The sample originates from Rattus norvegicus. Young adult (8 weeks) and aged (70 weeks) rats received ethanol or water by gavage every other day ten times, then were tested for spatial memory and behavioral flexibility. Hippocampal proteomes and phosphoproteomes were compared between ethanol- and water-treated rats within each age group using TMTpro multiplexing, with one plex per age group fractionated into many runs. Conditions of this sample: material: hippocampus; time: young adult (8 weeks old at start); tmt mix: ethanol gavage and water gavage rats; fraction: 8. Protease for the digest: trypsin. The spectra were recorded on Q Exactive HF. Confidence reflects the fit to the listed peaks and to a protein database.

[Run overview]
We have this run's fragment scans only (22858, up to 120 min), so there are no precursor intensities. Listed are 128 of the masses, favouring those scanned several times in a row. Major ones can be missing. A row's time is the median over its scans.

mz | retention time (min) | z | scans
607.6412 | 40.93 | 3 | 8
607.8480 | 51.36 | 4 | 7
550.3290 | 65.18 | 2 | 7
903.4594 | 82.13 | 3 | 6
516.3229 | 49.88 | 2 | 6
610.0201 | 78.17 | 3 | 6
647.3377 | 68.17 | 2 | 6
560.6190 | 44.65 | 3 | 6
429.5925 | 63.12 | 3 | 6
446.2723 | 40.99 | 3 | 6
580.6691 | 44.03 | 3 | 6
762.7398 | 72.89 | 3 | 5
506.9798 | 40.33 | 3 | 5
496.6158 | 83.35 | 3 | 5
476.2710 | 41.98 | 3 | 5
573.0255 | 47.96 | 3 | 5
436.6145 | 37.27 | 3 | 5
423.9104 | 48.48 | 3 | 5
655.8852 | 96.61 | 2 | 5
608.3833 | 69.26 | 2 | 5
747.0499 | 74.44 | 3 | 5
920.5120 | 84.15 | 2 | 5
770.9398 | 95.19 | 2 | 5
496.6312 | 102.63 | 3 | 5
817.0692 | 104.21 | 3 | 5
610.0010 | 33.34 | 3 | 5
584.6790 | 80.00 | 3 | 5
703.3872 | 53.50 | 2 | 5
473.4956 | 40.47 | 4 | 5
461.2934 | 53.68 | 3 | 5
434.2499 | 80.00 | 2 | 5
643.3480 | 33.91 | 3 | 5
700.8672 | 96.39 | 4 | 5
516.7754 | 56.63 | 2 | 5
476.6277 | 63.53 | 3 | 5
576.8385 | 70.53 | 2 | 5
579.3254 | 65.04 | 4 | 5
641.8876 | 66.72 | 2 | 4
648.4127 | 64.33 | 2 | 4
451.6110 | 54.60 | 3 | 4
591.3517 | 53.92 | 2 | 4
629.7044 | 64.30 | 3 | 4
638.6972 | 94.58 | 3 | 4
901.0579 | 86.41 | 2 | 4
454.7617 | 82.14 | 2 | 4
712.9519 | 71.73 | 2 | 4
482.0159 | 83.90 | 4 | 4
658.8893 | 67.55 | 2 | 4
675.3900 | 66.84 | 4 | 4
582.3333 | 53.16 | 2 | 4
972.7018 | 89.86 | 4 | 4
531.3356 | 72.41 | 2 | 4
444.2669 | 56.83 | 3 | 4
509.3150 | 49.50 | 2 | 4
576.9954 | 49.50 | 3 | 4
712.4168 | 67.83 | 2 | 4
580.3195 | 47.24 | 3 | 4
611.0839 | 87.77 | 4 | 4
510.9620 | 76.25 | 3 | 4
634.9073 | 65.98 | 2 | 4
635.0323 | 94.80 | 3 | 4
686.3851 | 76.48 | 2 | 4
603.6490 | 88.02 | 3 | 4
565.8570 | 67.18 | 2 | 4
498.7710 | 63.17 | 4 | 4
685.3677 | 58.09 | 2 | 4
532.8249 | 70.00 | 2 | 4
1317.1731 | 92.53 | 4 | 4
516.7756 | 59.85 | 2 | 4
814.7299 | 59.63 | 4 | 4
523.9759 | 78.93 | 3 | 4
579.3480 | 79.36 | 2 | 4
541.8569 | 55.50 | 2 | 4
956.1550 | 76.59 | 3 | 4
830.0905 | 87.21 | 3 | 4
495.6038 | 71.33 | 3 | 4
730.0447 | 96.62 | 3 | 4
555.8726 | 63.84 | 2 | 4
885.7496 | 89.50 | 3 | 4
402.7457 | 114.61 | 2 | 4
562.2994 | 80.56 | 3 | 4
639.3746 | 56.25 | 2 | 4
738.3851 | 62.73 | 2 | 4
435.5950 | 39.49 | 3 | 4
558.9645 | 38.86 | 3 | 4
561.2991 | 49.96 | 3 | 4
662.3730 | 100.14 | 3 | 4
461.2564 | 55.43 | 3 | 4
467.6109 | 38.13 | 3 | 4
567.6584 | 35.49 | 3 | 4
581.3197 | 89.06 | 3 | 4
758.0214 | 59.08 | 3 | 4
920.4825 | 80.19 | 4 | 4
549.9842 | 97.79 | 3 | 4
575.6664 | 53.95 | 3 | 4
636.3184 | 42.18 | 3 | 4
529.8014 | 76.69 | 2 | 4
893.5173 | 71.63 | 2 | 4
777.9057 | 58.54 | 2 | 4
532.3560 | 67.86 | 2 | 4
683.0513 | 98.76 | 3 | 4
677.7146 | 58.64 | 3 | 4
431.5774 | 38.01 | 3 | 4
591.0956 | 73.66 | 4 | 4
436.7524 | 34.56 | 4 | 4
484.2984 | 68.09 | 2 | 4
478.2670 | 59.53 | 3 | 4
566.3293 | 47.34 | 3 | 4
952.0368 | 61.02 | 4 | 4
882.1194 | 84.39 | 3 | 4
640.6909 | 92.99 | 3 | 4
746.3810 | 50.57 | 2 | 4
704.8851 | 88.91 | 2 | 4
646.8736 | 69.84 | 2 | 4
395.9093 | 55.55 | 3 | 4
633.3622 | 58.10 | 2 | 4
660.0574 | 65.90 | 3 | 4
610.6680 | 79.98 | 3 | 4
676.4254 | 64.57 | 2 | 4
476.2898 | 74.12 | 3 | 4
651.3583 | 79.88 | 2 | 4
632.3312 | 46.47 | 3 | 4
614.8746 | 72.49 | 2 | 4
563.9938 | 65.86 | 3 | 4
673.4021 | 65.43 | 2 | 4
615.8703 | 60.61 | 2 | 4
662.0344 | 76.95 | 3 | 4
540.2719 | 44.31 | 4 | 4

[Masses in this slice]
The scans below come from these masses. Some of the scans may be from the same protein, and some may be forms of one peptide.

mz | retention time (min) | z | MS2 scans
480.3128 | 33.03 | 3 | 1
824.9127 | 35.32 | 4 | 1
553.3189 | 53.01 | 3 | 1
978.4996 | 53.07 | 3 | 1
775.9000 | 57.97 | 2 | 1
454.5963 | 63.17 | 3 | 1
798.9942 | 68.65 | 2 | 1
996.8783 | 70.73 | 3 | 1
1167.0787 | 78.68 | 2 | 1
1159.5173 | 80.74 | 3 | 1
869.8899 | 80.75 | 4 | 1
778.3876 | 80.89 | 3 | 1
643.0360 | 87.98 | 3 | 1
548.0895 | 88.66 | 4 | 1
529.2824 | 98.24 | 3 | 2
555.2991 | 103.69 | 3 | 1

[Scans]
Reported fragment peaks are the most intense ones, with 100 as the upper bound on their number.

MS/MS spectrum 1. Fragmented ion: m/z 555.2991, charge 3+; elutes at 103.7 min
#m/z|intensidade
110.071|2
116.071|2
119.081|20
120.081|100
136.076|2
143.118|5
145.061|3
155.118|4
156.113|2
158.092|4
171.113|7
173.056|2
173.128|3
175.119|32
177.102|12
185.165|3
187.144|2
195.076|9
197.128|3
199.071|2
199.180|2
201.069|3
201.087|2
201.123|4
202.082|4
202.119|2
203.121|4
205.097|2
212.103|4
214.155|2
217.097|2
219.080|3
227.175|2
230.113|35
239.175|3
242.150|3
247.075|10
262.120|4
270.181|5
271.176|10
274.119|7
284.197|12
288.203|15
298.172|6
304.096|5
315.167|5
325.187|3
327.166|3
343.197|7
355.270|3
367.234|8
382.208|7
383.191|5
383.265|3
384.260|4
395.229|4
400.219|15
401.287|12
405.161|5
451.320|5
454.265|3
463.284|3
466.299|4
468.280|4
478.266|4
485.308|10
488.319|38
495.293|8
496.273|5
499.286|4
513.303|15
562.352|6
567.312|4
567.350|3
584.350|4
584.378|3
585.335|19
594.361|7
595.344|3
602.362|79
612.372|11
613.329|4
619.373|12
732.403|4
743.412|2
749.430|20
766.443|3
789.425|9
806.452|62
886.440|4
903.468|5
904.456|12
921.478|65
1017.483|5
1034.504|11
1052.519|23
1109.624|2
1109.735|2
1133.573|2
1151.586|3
Annotation: none
Best hit: unassigned

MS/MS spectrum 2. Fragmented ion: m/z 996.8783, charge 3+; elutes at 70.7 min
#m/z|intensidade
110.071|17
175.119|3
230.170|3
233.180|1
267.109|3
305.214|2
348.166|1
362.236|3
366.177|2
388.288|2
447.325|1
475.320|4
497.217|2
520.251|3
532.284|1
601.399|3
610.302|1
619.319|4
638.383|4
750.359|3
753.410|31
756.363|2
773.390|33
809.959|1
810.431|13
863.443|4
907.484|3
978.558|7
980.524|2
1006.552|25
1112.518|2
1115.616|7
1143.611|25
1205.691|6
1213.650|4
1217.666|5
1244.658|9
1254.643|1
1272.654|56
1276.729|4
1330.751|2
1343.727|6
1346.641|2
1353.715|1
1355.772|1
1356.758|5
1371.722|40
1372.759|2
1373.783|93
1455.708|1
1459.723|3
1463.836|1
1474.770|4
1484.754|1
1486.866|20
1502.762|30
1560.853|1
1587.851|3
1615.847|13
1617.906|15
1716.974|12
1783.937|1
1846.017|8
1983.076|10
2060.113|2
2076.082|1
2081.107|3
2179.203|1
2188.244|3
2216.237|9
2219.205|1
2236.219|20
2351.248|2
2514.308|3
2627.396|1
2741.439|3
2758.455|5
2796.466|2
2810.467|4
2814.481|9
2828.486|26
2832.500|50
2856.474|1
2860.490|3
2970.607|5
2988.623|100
Annotation:
y1 +R 175.119
y5 532.284
y6 +S 619.319
y8 +PG 773.390
y9 +K(+304.21) 1205.691
y10 +A 1276.729
y11 +P 1373.783
y12 +L 1486.866
y13 +M 1617.906
y14 +V 1716.974
y15 +E 1846.017
y16 +H 1983.076
y18 +PV 2179.203
y19 +G 2236.219
y20 +D 2351.248
y21 +Y 2514.308
y22 +L 2627.396
b1 +(+304.21)-G 362.236
b2 +L 475.320
b3 +Y 638.383
b4 +D 753.410
b5 +G 810.431
b6 +P 907.484
b7 +V 1006.552
b8 +H 1143.611
b9 +E 1272.654
b10 +V 1371.722
b11 +M 1502.762
b12 +L 1615.847
b14 +PA 1783.937
b15 +K(+304.21) 2216.237
y8-NH3 756.363
y11-H2O 1355.772
y11-NH3 1356.758
y19-NH3 2219.205
b9-H2O 1254.643
b10-H2O 1353.715
b11-H2O 1484.754
a2 447.325
a7 978.558
a8 1115.616
a9 1244.658
a10 1343.727
a11 1474.770
a12 1587.851
a15 2188.244
parent 2988.623
internal HE 267.109
internal VHE-H2O 348.166
internal VHE 366.177
internal HEVM 497.217
internal PAK(+304.21) 601.399
imm. H 110.071
whole tag 305.214
Best hit: (+304.21)-GLYDGPVHEVMLPAK(+304.21)PGSGTQAR, 99%
From: Dihydropyrimidinase-related protein 4 (Dpysl4, Q62951)

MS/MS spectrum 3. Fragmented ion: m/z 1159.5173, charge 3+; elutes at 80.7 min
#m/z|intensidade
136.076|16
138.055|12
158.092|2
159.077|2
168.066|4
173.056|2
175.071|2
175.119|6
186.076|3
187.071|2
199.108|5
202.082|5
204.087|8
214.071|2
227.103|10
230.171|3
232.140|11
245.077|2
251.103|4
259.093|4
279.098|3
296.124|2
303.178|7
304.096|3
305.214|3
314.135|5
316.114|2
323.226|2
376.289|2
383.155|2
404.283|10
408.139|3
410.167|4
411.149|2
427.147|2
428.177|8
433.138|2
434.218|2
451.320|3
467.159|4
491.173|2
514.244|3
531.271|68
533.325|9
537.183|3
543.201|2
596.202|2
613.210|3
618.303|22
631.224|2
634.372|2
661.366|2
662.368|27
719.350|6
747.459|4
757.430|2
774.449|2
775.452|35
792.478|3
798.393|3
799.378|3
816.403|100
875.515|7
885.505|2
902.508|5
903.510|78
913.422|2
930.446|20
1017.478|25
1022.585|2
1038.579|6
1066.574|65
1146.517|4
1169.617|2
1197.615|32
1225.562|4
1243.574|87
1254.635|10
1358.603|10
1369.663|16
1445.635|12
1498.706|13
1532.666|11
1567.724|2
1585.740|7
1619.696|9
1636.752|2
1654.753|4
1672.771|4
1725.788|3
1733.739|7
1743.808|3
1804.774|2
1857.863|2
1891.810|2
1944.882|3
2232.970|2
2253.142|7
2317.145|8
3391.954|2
Annotation:
y1 +R 175.119
y2 +G 232.140
y3 +A 303.178
y4 +M 434.218
y5 +P 531.271
y6 +S 618.303
y7 +T 719.350
y8 +P 816.403
y9 +N 930.446
y10 +S 1017.478
y11 +E 1146.517
y12 +P 1243.574
y13 +D 1358.603
y14 +S 1445.635
y15 +S 1532.666
y16 +S 1619.696
y17 +N 1733.739
y18 +A 1804.774
y19 +S 1891.810
b1 +(+304.21)-V 404.283
b2 +E 533.325
b3 +E 662.368
b4 +L 775.452
b5 +Q 903.510
b6 +Y 1066.574
b7 +M 1197.615
b8 +G 1254.635
b9 +D 1369.663
b10 +E 1498.706
b11 +S 1585.740
b12 +S 1672.771
b13 +A 1743.808
b14 +N 1857.863
b15 +S 1944.882
y1-NH3 158.092
y5-NH3 514.244
y8-H2O 798.393
y8-NH3 799.378
y9-NH3 913.422
y12-H2O 1225.562
b5-H2O 885.505
b11-H2O 1567.724
b12-H2O 1654.753
b13-H2O 1725.788
a1 376.289
a3 634.372
a4 747.459
a5 875.515
a6 1038.579
a7 1169.617
internal SA 159.077
internal GD 173.056
internal SS 175.071
internal PT 199.108
internal NS 202.082
internal PE 227.103
internal DE 245.077
internal EE 259.093
internal PES-H2O 296.124
internal MGD 304.096
internal PES 314.135
internal PESN 428.177
internal MGDE 433.138
internal YMGD 467.159
imm. Y 136.076
whole tag 305.214
Best hit: (+304.21)-VEELQYMGDESSANSSSDPESNPTSPMAGR, 99%
From: La ribonucleoprotein domain family, member 6 (Predicted) (Larp6, A6J549)

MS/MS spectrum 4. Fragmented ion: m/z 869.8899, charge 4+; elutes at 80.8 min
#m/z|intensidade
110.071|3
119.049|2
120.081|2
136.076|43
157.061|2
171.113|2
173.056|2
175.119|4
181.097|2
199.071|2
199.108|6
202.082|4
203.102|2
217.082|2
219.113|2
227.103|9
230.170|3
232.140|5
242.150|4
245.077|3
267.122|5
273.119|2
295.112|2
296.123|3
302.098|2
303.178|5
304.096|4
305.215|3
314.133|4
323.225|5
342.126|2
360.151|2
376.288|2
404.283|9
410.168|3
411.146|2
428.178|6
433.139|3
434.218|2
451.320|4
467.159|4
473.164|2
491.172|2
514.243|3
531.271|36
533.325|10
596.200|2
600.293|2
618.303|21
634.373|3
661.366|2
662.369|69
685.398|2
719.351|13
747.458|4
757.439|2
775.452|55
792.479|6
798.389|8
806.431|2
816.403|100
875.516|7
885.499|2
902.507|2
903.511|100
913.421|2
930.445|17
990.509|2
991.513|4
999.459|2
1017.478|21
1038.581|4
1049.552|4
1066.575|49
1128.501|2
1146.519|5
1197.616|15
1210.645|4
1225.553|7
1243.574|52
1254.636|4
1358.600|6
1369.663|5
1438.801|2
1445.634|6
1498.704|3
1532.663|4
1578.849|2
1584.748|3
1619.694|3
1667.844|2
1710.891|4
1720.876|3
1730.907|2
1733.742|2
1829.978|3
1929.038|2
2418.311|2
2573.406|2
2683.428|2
The same neutral mass as scan 3, in a different charge state and at about the same time. The peaks in common include that scan's y10, y11, y12, y13, y14, y15, y16 and y17.
Annotation:
y1 +R 175.119
y2 +G 232.140
y3 +A 303.178
y4 +M 434.218
y5 +P 531.271
y6 +S 618.303
y7 +T 719.351
y8 +P 816.403
y9 +N 930.445
y10 +S 1017.478
y11 +E 1146.519
y12 +P 1243.574
y13 +D 1358.600
y14 +S 1445.634
y15 +S 1532.663
y16 +S 1619.694
y17 +N 1733.742
b1 +(+304.21)-V 404.283
b2 +E 533.325
b3 +E 662.369
b4 +L 775.452
b5 +Q 903.511
b6 +Y 1066.575
b7 +M 1197.616
b8 +G 1254.636
b9 +D 1369.663
b10 +E 1498.704
y5-NH3 514.243
y6-H2O 600.293
y8-H2O 798.389
y9-NH3 913.421
y10-H2O 999.459
y11-H2O 1128.501
y12-H2O 1225.553
b4-H2O 757.439
b5-H2O 885.499
b6-NH3 1049.552
a1 376.288
a3 634.373
a4 747.458
a5 875.516
a6 1038.581
internal PT-CO 171.113
internal GD 173.056
internal PT-H2O 181.097
internal ES-H2O 199.071
internal PT 199.108
internal NS 202.082
internal ES 217.082
internal PE 227.103
internal LQ 242.150
internal DE 245.077
internal SAN 273.119
internal YM 295.112
internal PES-H2O 296.123
internal GDE 302.098
internal MGD 304.096
internal PES 314.133
internal SSAN 360.151
internal PESN 428.178
internal MGDE 433.139
internal YMGD 467.159
imm. Y 136.076
whole tag 305.215
Best hit: (+304.21)-VEELQYMGDESSANSSSDPESNPTSPMAGR, 99%
From: La ribonucleoprotein domain family, member 6 (Predicted) (Larp6, A6J549)

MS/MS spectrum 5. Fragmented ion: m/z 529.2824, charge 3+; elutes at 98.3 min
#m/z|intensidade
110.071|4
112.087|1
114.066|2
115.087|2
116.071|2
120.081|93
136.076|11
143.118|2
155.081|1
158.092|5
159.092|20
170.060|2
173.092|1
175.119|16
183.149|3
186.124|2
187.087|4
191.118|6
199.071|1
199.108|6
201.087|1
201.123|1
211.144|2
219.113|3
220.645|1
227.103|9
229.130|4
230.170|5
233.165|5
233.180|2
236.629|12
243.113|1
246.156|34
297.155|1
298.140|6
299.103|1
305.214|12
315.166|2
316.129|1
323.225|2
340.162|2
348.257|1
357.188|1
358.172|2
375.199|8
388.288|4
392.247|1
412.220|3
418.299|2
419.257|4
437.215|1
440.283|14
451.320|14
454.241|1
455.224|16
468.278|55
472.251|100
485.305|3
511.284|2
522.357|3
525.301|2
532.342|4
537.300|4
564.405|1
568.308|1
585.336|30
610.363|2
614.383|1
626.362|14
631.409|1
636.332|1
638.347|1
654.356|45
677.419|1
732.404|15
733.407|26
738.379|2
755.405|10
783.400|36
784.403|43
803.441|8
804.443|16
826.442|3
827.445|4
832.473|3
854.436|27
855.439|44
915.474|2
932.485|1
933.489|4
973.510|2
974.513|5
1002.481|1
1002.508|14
Annotation:
y1 +R 175.119
y2 +A 246.156
y3 +E 375.199
y4 +P 472.251
y4(2+) 236.629
y5 +L 585.336
y6 +F 732.404
y7 +A 803.441
y8 +E 932.485
b1 +(+304.21)-Y 468.278
b2 +W 654.356
b3 +E 783.400
b4 +A 854.436
y1-NH3 158.092
y2-NH3 229.130
y3-H2O 357.188
y3-NH3 358.172
y4-H2O 454.241
y4-NH3 455.224
y5-NH3 568.308
a1 440.283
a2 626.362
a3 755.405
a4 826.442
internal EA-CO 173.092
internal LP-CO 183.149
internal AF-CO 191.118
internal PE-CO 199.108
internal EA 201.087
internal LP 211.144
internal AF 219.113
internal PE 227.103
internal PEA 298.140
internal WE 316.129
imm. R-NH3 112.087
imm. F 120.081
imm. Y 136.076
imm. W 159.092
whole tag 305.214
Best hit: (+304.21)-YWEAFLPEAR, 99%
From: Sorting nexin-1 (Snx1, Q99N27)

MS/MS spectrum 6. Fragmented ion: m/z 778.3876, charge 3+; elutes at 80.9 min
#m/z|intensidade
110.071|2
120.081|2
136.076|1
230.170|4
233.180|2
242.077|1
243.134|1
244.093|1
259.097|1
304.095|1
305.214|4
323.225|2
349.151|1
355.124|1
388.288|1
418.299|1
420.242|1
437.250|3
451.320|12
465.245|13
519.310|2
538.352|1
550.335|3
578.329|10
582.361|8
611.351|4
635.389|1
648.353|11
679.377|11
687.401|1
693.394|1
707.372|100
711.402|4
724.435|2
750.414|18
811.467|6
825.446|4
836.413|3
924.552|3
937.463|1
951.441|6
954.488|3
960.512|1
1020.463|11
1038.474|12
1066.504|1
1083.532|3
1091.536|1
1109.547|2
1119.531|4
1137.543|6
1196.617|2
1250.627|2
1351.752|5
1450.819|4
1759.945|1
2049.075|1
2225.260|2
Annotation:
y1 +K(+304.21) 451.320
y2 +M 582.361
y3 +E 711.402
y4 +N 825.446
y5 +E 954.488
y6 +E 1083.532
y7 +I 1196.617
b1 +(+304.21)-D 420.242
b2 +V 519.310
b3 +E 648.353
b5 +MG 836.413
b6 +N(+0.98) 951.441
b7 +S 1038.474
b8 +V 1137.543
b9 +I 1250.627
y3-H2O 693.394
y5-NH3 937.463
y6-NH3 1066.504
b7-H2O 1020.463
b8-H2O 1119.531
a8 1109.547
internal MGN(+0.98) 304.095
whole tag 305.214
Best hit: (+304.21)-DVEMGN(+0.98)SVIEENEMK(+304.21), 99%
From: Excitatory amino acid transporter 1 (Slc1a3, P24942)

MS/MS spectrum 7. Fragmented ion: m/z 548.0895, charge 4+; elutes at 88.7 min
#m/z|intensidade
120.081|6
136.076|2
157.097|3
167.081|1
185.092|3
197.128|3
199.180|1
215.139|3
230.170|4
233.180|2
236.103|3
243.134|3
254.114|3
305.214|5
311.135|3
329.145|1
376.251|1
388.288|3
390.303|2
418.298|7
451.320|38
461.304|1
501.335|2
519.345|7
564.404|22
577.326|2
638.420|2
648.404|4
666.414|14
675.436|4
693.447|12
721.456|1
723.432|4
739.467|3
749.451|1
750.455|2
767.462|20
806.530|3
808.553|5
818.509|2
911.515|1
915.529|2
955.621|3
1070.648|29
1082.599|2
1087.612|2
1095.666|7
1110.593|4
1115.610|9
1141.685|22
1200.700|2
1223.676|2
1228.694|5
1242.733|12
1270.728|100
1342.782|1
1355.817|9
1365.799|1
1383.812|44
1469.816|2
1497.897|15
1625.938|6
Annotation:
y1 +K(+304.21) 451.320
y2 +I 564.404
y3 +E 693.447
y4 +L 806.530
b1 +(+304.21)-A 376.251
b2 +K(+304.21) 808.553
b3 +F 955.621
b4 +D 1070.648
b5 +A 1141.685
b6 +E 1270.728
b7 +L 1383.812
b9 +LE 1625.938
y3-H2O 675.436
b7-H2O 1365.799
a6 1242.733
a7 1355.817
internal EL-CO 215.139
internal EL 243.134
imm. F 120.081
whole tag 305.214
Best hit: (+304.21)-AK(+304.21)FDAELLEIK(+304.21), 99%
From: RWD domain-containing protein 1 (Rwdd1, Q99ND9)

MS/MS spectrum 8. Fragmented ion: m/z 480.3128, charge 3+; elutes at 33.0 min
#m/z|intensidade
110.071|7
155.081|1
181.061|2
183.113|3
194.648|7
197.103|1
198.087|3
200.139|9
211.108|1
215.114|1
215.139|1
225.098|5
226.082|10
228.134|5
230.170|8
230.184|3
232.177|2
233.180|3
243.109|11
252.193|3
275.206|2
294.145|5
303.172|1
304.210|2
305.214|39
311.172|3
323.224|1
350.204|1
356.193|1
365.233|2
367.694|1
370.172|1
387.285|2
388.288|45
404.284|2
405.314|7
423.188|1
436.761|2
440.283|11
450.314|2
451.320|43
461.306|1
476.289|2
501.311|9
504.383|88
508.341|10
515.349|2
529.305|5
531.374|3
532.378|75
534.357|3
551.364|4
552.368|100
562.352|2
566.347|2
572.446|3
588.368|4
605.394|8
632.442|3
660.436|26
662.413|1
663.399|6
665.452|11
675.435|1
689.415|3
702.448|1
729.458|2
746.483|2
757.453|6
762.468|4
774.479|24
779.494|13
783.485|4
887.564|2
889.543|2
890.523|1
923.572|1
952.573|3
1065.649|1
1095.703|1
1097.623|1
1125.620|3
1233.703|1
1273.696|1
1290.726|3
Annotation:
y1 +K(+304.21) 451.320
y2 +T 552.368
y3 +I 665.452
y4 +N 779.494
b2 +K(+304.21)V 532.378
b3 +Q 660.436
b4 +N 774.479
b5 +I 887.564
y2-H2O 534.357
y4-NH3 762.468
y5-H2O 889.543
y5-NH3 890.523
b2-NH3 515.349
b4-NH3 757.453
a1 405.314
a2 504.383
a3 632.442
a4 746.483
internal VQ-CO 200.139
internal QN-CO 215.114
internal IT 215.139
internal VQ 228.134
internal QN 243.109
internal QNI 356.193
whole tag 305.214
Best hit: K(+304.21)VQNITK(+304.21), 75% / other, 25%
From: Excitatory amino acid transporter 1 (Slc1a3, P24942), if the peptide is right

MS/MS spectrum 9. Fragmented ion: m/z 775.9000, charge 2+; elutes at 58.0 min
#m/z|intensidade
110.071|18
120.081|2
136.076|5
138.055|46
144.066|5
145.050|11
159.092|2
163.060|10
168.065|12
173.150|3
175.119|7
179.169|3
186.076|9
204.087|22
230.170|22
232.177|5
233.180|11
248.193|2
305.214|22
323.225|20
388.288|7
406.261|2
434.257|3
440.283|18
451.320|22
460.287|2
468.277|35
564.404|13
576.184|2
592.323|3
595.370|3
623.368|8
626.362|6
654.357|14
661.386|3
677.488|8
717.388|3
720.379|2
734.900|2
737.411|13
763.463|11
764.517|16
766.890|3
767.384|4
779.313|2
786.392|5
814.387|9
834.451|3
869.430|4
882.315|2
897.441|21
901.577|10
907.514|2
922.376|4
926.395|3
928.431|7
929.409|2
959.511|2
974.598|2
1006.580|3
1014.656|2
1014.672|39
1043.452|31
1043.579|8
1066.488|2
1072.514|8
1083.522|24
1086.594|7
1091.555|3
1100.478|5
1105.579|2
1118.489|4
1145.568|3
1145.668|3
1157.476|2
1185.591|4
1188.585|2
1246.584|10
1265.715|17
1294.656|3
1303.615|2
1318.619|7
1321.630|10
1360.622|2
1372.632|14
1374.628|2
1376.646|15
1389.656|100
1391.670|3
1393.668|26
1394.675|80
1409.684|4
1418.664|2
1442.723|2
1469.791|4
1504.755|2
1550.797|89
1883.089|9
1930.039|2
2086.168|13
Annotation:
y1 +K(+304.21) 451.320
y3 +DG 623.368
y4 +N 737.411
y5 +C(+57.02) 897.441
y6 +W 1083.522
b1 +(+304.21)-Y 468.277
b2 +W 654.357
b3 +C(+57.02) 814.387
b4 +N 928.431
b5 +D 1043.452
b6 +G 1100.478
y4-NH3 720.379
y6-NH3 1066.488
a1 440.283
a2 626.362
a3 786.392
parent-H2O(2+) 766.890
parent-NH3(2+) 767.384
parent 1550.797
internal WC(+57.02)ND 576.184
imm. Y 136.076
imm. W 159.092
whole tag 305.214
Best hit: (+304.21)-YWC(+57.02)NDGK(+304.21), 99%
From: Lysozyme C-1 (Lyz1, P00697) (or a close relative)
Further peaks fit a co-eluting peptide: (+304.21)-TGELEQEVVSR (2+, m/z 775.92): y1 175.119, y4 460.287, b3 592.323, y6 717.388, b5 834.451, y8 959.511, b7 1091.555

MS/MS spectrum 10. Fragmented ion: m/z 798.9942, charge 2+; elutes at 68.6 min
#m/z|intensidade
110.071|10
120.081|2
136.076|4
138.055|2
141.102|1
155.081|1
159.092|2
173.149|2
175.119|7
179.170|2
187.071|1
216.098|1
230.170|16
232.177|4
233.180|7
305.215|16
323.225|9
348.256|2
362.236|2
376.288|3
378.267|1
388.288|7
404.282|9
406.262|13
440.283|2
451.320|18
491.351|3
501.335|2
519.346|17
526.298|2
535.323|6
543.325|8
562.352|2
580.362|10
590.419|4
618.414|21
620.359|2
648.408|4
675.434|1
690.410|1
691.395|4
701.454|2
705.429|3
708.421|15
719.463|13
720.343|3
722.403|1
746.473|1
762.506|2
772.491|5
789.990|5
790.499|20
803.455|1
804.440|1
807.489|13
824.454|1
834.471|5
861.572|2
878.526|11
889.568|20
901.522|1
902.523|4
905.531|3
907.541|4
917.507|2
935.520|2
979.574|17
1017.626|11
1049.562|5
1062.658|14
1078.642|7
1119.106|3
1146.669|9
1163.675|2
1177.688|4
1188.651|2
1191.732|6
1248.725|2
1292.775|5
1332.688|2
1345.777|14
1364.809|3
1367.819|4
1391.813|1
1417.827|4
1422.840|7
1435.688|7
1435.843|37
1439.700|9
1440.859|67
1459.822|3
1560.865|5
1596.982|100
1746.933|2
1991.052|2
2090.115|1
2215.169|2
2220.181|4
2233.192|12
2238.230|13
Annotation:
y1 +K(+304.21) 451.320
y2 +E 580.362
y3 +Q 708.421
y4 +V 807.489
y5 +A 878.526
y6 +T 979.574
y7 +V 1078.642
y8 +L 1191.732
b1 +(+304.21)-T 406.262
b2 +L 519.346
b3 +V 618.414
b4 +T 719.463
b5 +A 790.499
b6 +V 889.568
b7 +Q 1017.626
b8 +E 1146.669
y2-H2O 562.352
y3-H2O 690.410
y3-NH3 691.395
b2-H2O 501.335
b4-H2O 701.454
b5-H2O 772.491
a1 378.267
a2 491.351
a3 590.419
a5 762.506
a6 861.572
parent-H2O(2+) 789.990
parent 1596.982
whole tag 305.215
Best hit: (+304.21)-TLVTAVQEK(+304.21), 99%
From: RWD domain-containing protein 1 (Rwdd1, Q99ND9)

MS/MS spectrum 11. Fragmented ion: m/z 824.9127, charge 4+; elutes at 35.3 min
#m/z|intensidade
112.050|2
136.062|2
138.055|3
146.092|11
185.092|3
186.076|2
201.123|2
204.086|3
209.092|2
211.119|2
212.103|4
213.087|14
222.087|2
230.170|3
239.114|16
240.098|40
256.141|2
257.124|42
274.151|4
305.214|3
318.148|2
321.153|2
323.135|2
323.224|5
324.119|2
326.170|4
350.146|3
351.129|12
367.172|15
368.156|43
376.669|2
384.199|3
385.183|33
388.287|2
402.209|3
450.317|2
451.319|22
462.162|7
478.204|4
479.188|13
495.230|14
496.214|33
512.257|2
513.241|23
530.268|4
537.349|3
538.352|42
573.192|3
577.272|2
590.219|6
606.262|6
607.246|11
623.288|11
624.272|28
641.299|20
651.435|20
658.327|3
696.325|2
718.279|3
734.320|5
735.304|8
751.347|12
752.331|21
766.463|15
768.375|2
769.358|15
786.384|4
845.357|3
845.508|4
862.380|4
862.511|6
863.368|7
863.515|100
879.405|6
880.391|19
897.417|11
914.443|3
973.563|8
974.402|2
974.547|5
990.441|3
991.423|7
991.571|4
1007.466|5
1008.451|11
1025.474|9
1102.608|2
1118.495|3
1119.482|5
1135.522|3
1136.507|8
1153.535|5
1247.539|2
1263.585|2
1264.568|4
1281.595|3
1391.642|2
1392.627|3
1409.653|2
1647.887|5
Annotation:
y1 +K(+304.21) 451.319
y2 +S 538.352
y3 +L 651.435
y4 +D 766.463
y5 +P 863.515
y6 +Q 991.571
b2 +QQ 257.124
b3 +Q 385.183
b4 +Q 513.241
b5 +Q 641.299
b6 +Q 769.358
b7 +Q 897.417
b8 +Q 1025.474
b9 +Q 1153.535
b10 +Q 1281.595
b11 +Q 1409.653
y5-H2O 845.508
y6-H2O 973.563
y6-NH3 974.547
y7-NH3 1102.608
b2-H2O 239.114
b2-NH3 240.098
b3-H2O 367.172
b3-NH3 368.156
b4-H2O 495.230
b4-NH3 496.214
b5-H2O 623.288
b5-NH3 624.272
b6-H2O 751.347
b6-NH3 752.331
b7-H2O 879.405
b7-NH3 880.391
b8-H2O 1007.466
b8-NH3 1008.451
b9-H2O 1135.522
b9-NH3 1136.507
b10-H2O 1263.585
b10-NH3 1264.568
b11-H2O 1391.642
b11-NH3 1392.627
internal PD-CO 185.092
internal LS 201.123
internal PD 213.087
internal PDL 326.170
whole tag 305.214
Best hit: QQQQQQQQQQQQQQQQQQQPDLSK(+304.21), 99%
From: Glucocorticoid receptor (Nr3c1, P06536)

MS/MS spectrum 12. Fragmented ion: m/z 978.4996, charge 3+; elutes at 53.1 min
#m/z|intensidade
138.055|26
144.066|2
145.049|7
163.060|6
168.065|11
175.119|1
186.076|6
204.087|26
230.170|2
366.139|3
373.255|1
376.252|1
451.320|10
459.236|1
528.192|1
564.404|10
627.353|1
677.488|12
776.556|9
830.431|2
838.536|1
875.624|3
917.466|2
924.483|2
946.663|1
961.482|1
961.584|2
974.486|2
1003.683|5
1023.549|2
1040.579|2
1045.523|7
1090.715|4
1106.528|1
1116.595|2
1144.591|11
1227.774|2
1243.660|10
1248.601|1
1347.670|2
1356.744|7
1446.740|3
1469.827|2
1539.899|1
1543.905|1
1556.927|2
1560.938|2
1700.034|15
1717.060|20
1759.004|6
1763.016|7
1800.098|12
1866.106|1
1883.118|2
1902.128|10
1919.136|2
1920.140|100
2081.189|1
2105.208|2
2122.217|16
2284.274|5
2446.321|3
Annotation:
y1 +K(+304.21) 451.320
y2 +L 564.404
y3 +L 677.488
y4 +V 776.556
y5 +V 875.624
y6 +A 946.663
y7 +G 1003.683
y8 +S 1090.715
y9 +H 1227.774
b1 +(+304.21)-A 376.252
b3 +NH 627.353
b8 1040.579
b7-NH3 924.483
b8-NH3 1023.549
HexNAc fragment 138.055
HexNAc fragment 144.066
HexNAc-2H2O 168.065
HexNAc-H2O 186.076
HexNAc 204.087
HexHexNAc 366.139
Hex2HexNAc 528.192
Y0 1717.060
Y1 1920.140
Best hit: (+304.21)-AN(+1216.42)HSGAVVLLK(+304.21), 90%
From: Integrin subunit alpha 6 (Itga6, A0ABK0LL92)

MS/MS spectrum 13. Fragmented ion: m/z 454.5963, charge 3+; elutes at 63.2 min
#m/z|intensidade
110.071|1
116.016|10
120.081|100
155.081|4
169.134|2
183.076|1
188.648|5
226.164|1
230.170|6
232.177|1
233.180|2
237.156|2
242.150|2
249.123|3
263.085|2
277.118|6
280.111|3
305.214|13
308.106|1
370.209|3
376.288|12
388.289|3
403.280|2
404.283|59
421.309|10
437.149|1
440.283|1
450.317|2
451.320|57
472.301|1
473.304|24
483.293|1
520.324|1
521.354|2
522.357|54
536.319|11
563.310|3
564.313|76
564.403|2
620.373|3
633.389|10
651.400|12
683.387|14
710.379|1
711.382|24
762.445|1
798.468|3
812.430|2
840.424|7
Annotation:
y1 +K(+304.21) 451.320
y1(2+) 226.164
y2 +A 522.357
y3 +E 651.400
y4 +F 798.468
b3 +(+304.21)-MAG 564.313
b4 +F 711.382
b5 +E 840.424
y3-H2O 633.389
a3 536.319
a4 683.387
a5 812.430
internal FE-CO 249.123
internal FE 277.118
imm. F 120.081
whole tag 305.214
Best hit: (+304.21)-MAGFEAK(+304.21), 90%
From: Proteasome (Prosome, macropain) subunit, beta type 7 (Psmb7, A6JEU7)

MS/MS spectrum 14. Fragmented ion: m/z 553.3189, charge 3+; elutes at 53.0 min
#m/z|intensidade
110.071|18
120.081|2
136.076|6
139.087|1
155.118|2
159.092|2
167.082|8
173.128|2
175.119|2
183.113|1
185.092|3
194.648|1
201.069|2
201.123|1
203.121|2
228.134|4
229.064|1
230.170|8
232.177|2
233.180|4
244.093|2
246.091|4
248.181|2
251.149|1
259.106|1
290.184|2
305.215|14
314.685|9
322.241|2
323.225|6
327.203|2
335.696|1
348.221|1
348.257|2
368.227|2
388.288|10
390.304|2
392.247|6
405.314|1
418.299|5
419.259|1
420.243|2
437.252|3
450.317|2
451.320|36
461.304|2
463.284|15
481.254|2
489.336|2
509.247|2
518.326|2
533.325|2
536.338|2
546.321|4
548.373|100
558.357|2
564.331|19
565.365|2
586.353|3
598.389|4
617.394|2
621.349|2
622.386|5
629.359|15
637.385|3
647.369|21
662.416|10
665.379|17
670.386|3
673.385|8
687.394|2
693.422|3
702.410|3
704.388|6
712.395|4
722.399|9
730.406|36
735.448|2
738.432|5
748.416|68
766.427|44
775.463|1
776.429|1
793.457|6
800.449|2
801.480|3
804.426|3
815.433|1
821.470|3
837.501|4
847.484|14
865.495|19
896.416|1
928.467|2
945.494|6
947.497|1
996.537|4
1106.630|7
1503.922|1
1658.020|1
Annotation:
y1 +K(+304.21) 451.320
y2 +P 548.373
y3 +N 662.416
y4 +M 793.457
b1 +(+304.21)-S 392.247
b2 +A 463.284
b3 +T 564.331
b4 +T 665.379
b5 +T 766.427
b6 +V 865.495
b7 +M 996.537
y4-NH3 776.429
b3-H2O 546.321
b4-H2O 647.369
b5-H2O 748.416
b6-H2O 847.484
a3 536.338
a4 637.385
a5 738.432
a6 837.501
internal TV-CO 173.128
internal TV-H2O 183.113
internal TV 201.123
internal MN 246.091
whole tag 305.215
Best hit: (+304.21)-SATTTVMNPK(+304.21), 99%
From: Integrin beta (Itgb2, A0A9K3Y824)

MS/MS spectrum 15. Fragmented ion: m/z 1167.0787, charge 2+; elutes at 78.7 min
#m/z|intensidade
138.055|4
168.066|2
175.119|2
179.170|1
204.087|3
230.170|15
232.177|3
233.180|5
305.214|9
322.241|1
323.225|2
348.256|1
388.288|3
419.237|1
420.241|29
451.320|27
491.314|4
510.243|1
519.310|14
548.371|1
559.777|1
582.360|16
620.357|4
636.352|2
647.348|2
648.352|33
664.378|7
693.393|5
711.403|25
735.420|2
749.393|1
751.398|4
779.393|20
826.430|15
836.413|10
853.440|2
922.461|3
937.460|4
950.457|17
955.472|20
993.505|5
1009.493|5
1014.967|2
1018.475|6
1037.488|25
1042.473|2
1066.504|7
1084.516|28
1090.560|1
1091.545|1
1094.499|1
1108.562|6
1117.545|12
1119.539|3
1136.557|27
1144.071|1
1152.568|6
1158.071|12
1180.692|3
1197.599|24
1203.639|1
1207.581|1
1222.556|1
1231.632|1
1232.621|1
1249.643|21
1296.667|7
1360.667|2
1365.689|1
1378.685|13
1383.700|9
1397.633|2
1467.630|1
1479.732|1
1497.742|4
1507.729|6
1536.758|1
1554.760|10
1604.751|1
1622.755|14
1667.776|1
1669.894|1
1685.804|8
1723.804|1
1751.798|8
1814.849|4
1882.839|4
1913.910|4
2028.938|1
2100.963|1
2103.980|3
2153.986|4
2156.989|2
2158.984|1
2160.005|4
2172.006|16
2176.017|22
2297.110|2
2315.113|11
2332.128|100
The same neutral mass as scan 6, in a different charge state, but 2 min earlier. A modification may sit on another residue here, which would move the fragments between the two sites. Recurring here: that scan's b1, b2, b3, b5, y1, y2 and y3.
Annotation:
y1 +K(+304.21) 451.320
y2 +M 582.360
y3 +E 711.403
y4 +N(+0.98) 826.430
y5 +E 955.472
y6 +E 1084.516
y7 +I 1197.599
y8 +V 1296.667
y9 +S 1383.700
y10 +N 1497.742
y11 +G 1554.760
y12 +M 1685.804
y13 +E 1814.849
y14 +V 1913.910
b1 +(+304.21)-D 420.241
b2 +V 519.310
b3 +E 648.352
b4 +M 779.393
b5 +G 836.413
b6 +N 950.457
b7 +S 1037.488
b8 +V 1136.557
b9 +I 1249.643
b10 +E 1378.685
b11 +E 1507.729
b12 +N(+0.98) 1622.755
b13 +E 1751.798
b14 +M 1882.839
y3-H2O 693.393
y5-H2O 937.460
y6-H2O 1066.504
y9-H2O 1365.689
y10-H2O 1479.732
y11-H2O 1536.758
b8-NH3 1119.539
b9-H2O 1231.632
b9-NH3 1232.621
b10-H2O 1360.667
b12-H2O 1604.751
a2 491.314
a3 620.357
a4 751.398
a6 922.461
a7 1009.493
a8 1108.562
a13 1723.804
parent-H2O(2+) 1158.071
whole tag 305.214
Best hit: (+304.21)-DVEMGNSVIEEN(+0.98)EMK(+304.21), 99%
From: Excitatory amino acid transporter 1 (Slc1a3, P24942)

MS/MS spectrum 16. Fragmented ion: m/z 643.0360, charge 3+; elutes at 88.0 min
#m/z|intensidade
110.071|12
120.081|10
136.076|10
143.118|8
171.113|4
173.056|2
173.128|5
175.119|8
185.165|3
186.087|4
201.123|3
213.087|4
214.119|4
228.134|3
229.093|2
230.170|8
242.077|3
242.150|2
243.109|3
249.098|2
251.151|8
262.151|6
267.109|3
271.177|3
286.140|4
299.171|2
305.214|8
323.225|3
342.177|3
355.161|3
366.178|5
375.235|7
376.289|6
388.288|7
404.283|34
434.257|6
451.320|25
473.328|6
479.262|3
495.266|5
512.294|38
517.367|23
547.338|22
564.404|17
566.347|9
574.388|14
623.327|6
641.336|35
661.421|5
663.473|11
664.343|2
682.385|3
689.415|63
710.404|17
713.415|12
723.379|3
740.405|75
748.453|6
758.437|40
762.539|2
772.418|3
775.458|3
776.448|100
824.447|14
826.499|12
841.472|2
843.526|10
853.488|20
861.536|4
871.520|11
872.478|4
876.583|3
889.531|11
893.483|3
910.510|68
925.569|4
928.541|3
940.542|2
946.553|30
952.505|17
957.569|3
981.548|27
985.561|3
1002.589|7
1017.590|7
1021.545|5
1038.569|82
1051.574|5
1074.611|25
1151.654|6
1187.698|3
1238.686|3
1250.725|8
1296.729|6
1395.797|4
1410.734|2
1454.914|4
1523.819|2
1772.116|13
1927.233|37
Annotation:
y1 +R 175.119
y2 +S 262.151
y3 +L 375.235
y4 +H 512.294
y5 +E 641.336
y6 +V 740.405
y7 +I 853.488
y8 +G 910.510
y9 +A 981.548
y10 +G 1038.569
y11 +L 1151.654
y12 +S 1238.686
y14 +GD 1410.734
y15 +L 1523.819
b1 +(+304.21)-V 404.283
b2 +L 517.367
b3 +G 574.388
b4 +D 689.415
b5 +S 776.448
b6 +L 889.531
b7 +G 946.553
b8 +A 1017.590
b9 +G 1074.611
b10 +I 1187.698
y4-NH3 495.266
y5-H2O 623.327
y6-NH3 723.379
y8-NH3 893.483
y10-NH3 1021.545
b5-H2O 758.437
b6-H2O 871.520
b7-H2O 928.541
a1 376.289
a4 661.421
a5 748.453
a6 861.536
internal LG-CO 143.118
internal LG 171.113
internal GD 173.056
internal SL-CO 173.128
internal GAG 186.087
internal SL 201.123
internal LGA 242.150
internal EH-H2O 249.098
internal HL 251.151
internal EH 267.109
internal LGD 286.140
internal LGAG 299.171
internal VEH 366.178
internal IVEH 479.262
imm. H 110.071
whole tag 305.214
Best hit: (+304.21)-VLGDSLGAGIVEHLSR, 99%
From: Excitatory amino acid transporter 1 (Slc1a3, P24942)

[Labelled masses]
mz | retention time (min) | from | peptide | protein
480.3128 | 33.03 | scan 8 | K(+304.21)VQNITK(+304.21) (uncertain) | Slc1a3, if the peptide is right
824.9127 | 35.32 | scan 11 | QQQQQQQQQQQQQQQQQQQPDLSK(+304.21) | Nr3c1
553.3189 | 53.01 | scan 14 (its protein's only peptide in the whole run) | (+304.21)-SATTTVMNPK(+304.21) | Itgb2 (rests on one peptide)
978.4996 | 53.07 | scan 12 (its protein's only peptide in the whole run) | (+304.21)-AN(+1216.42)HSGAVVLLK(+304.21) | Itga6 (rests on one peptide)
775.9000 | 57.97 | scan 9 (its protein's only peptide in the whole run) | (+304.21)-YWC(+57.02)NDGK(+304.21) | Lyz1 (or a close relative) (rests on one peptide)
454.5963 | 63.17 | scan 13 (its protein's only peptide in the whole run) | (+304.21)-MAGFEAK(+304.21) | Psmb7 (rests on one peptide)
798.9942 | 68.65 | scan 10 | (+304.21)-TLVTAVQEK(+304.21) | Rwdd1
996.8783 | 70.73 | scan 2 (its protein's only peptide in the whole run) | (+304.21)-GLYDGPVHEVMLPAK(+304.21)PGSGTQAR | Dpysl4 (rests on one peptide)
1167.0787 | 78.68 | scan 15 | (+304.21)-DVEMGNSVIEEN(+0.98)EMK(+304.21) | Slc1a3
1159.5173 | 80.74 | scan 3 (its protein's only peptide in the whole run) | (+304.21)-VEELQYMGDESSANSSSDPESNPTSPMAGR | Larp6 (rests on one peptide)
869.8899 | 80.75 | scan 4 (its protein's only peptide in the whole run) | (+304.21)-VEELQYMGDESSANSSSDPESNPTSPMAGR | Larp6 (rests on one peptide)
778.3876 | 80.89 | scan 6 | (+304.21)-DVEMGN(+0.98)SVIEENEMK(+304.21) | Slc1a3
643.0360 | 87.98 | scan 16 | (+304.21)-VLGDSLGAGIVEHLSR | Slc1a3
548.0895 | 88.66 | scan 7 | (+304.21)-AK(+304.21)FDAELLEIK(+304.21) | Rwdd1
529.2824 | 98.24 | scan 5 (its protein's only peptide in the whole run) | (+304.21)-YWEAFLPEAR | Snx1 (rests on one peptide)
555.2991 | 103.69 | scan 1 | unassigned | -

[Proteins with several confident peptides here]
- Scans 6, 15 and 16: 2 peptides of Excitatory amino acid transporter 1 (Slc1a3, P24942). These scans cover residues 484-499 and 506-520 of its 543 residues. Scan 8 may belong here too.
- Scans 7 and 10: 2 peptides of RWD domain-containing protein 1 (Rwdd1, Q99ND9). These scans cover residues 102-110 and 156-166 of its 243 residues.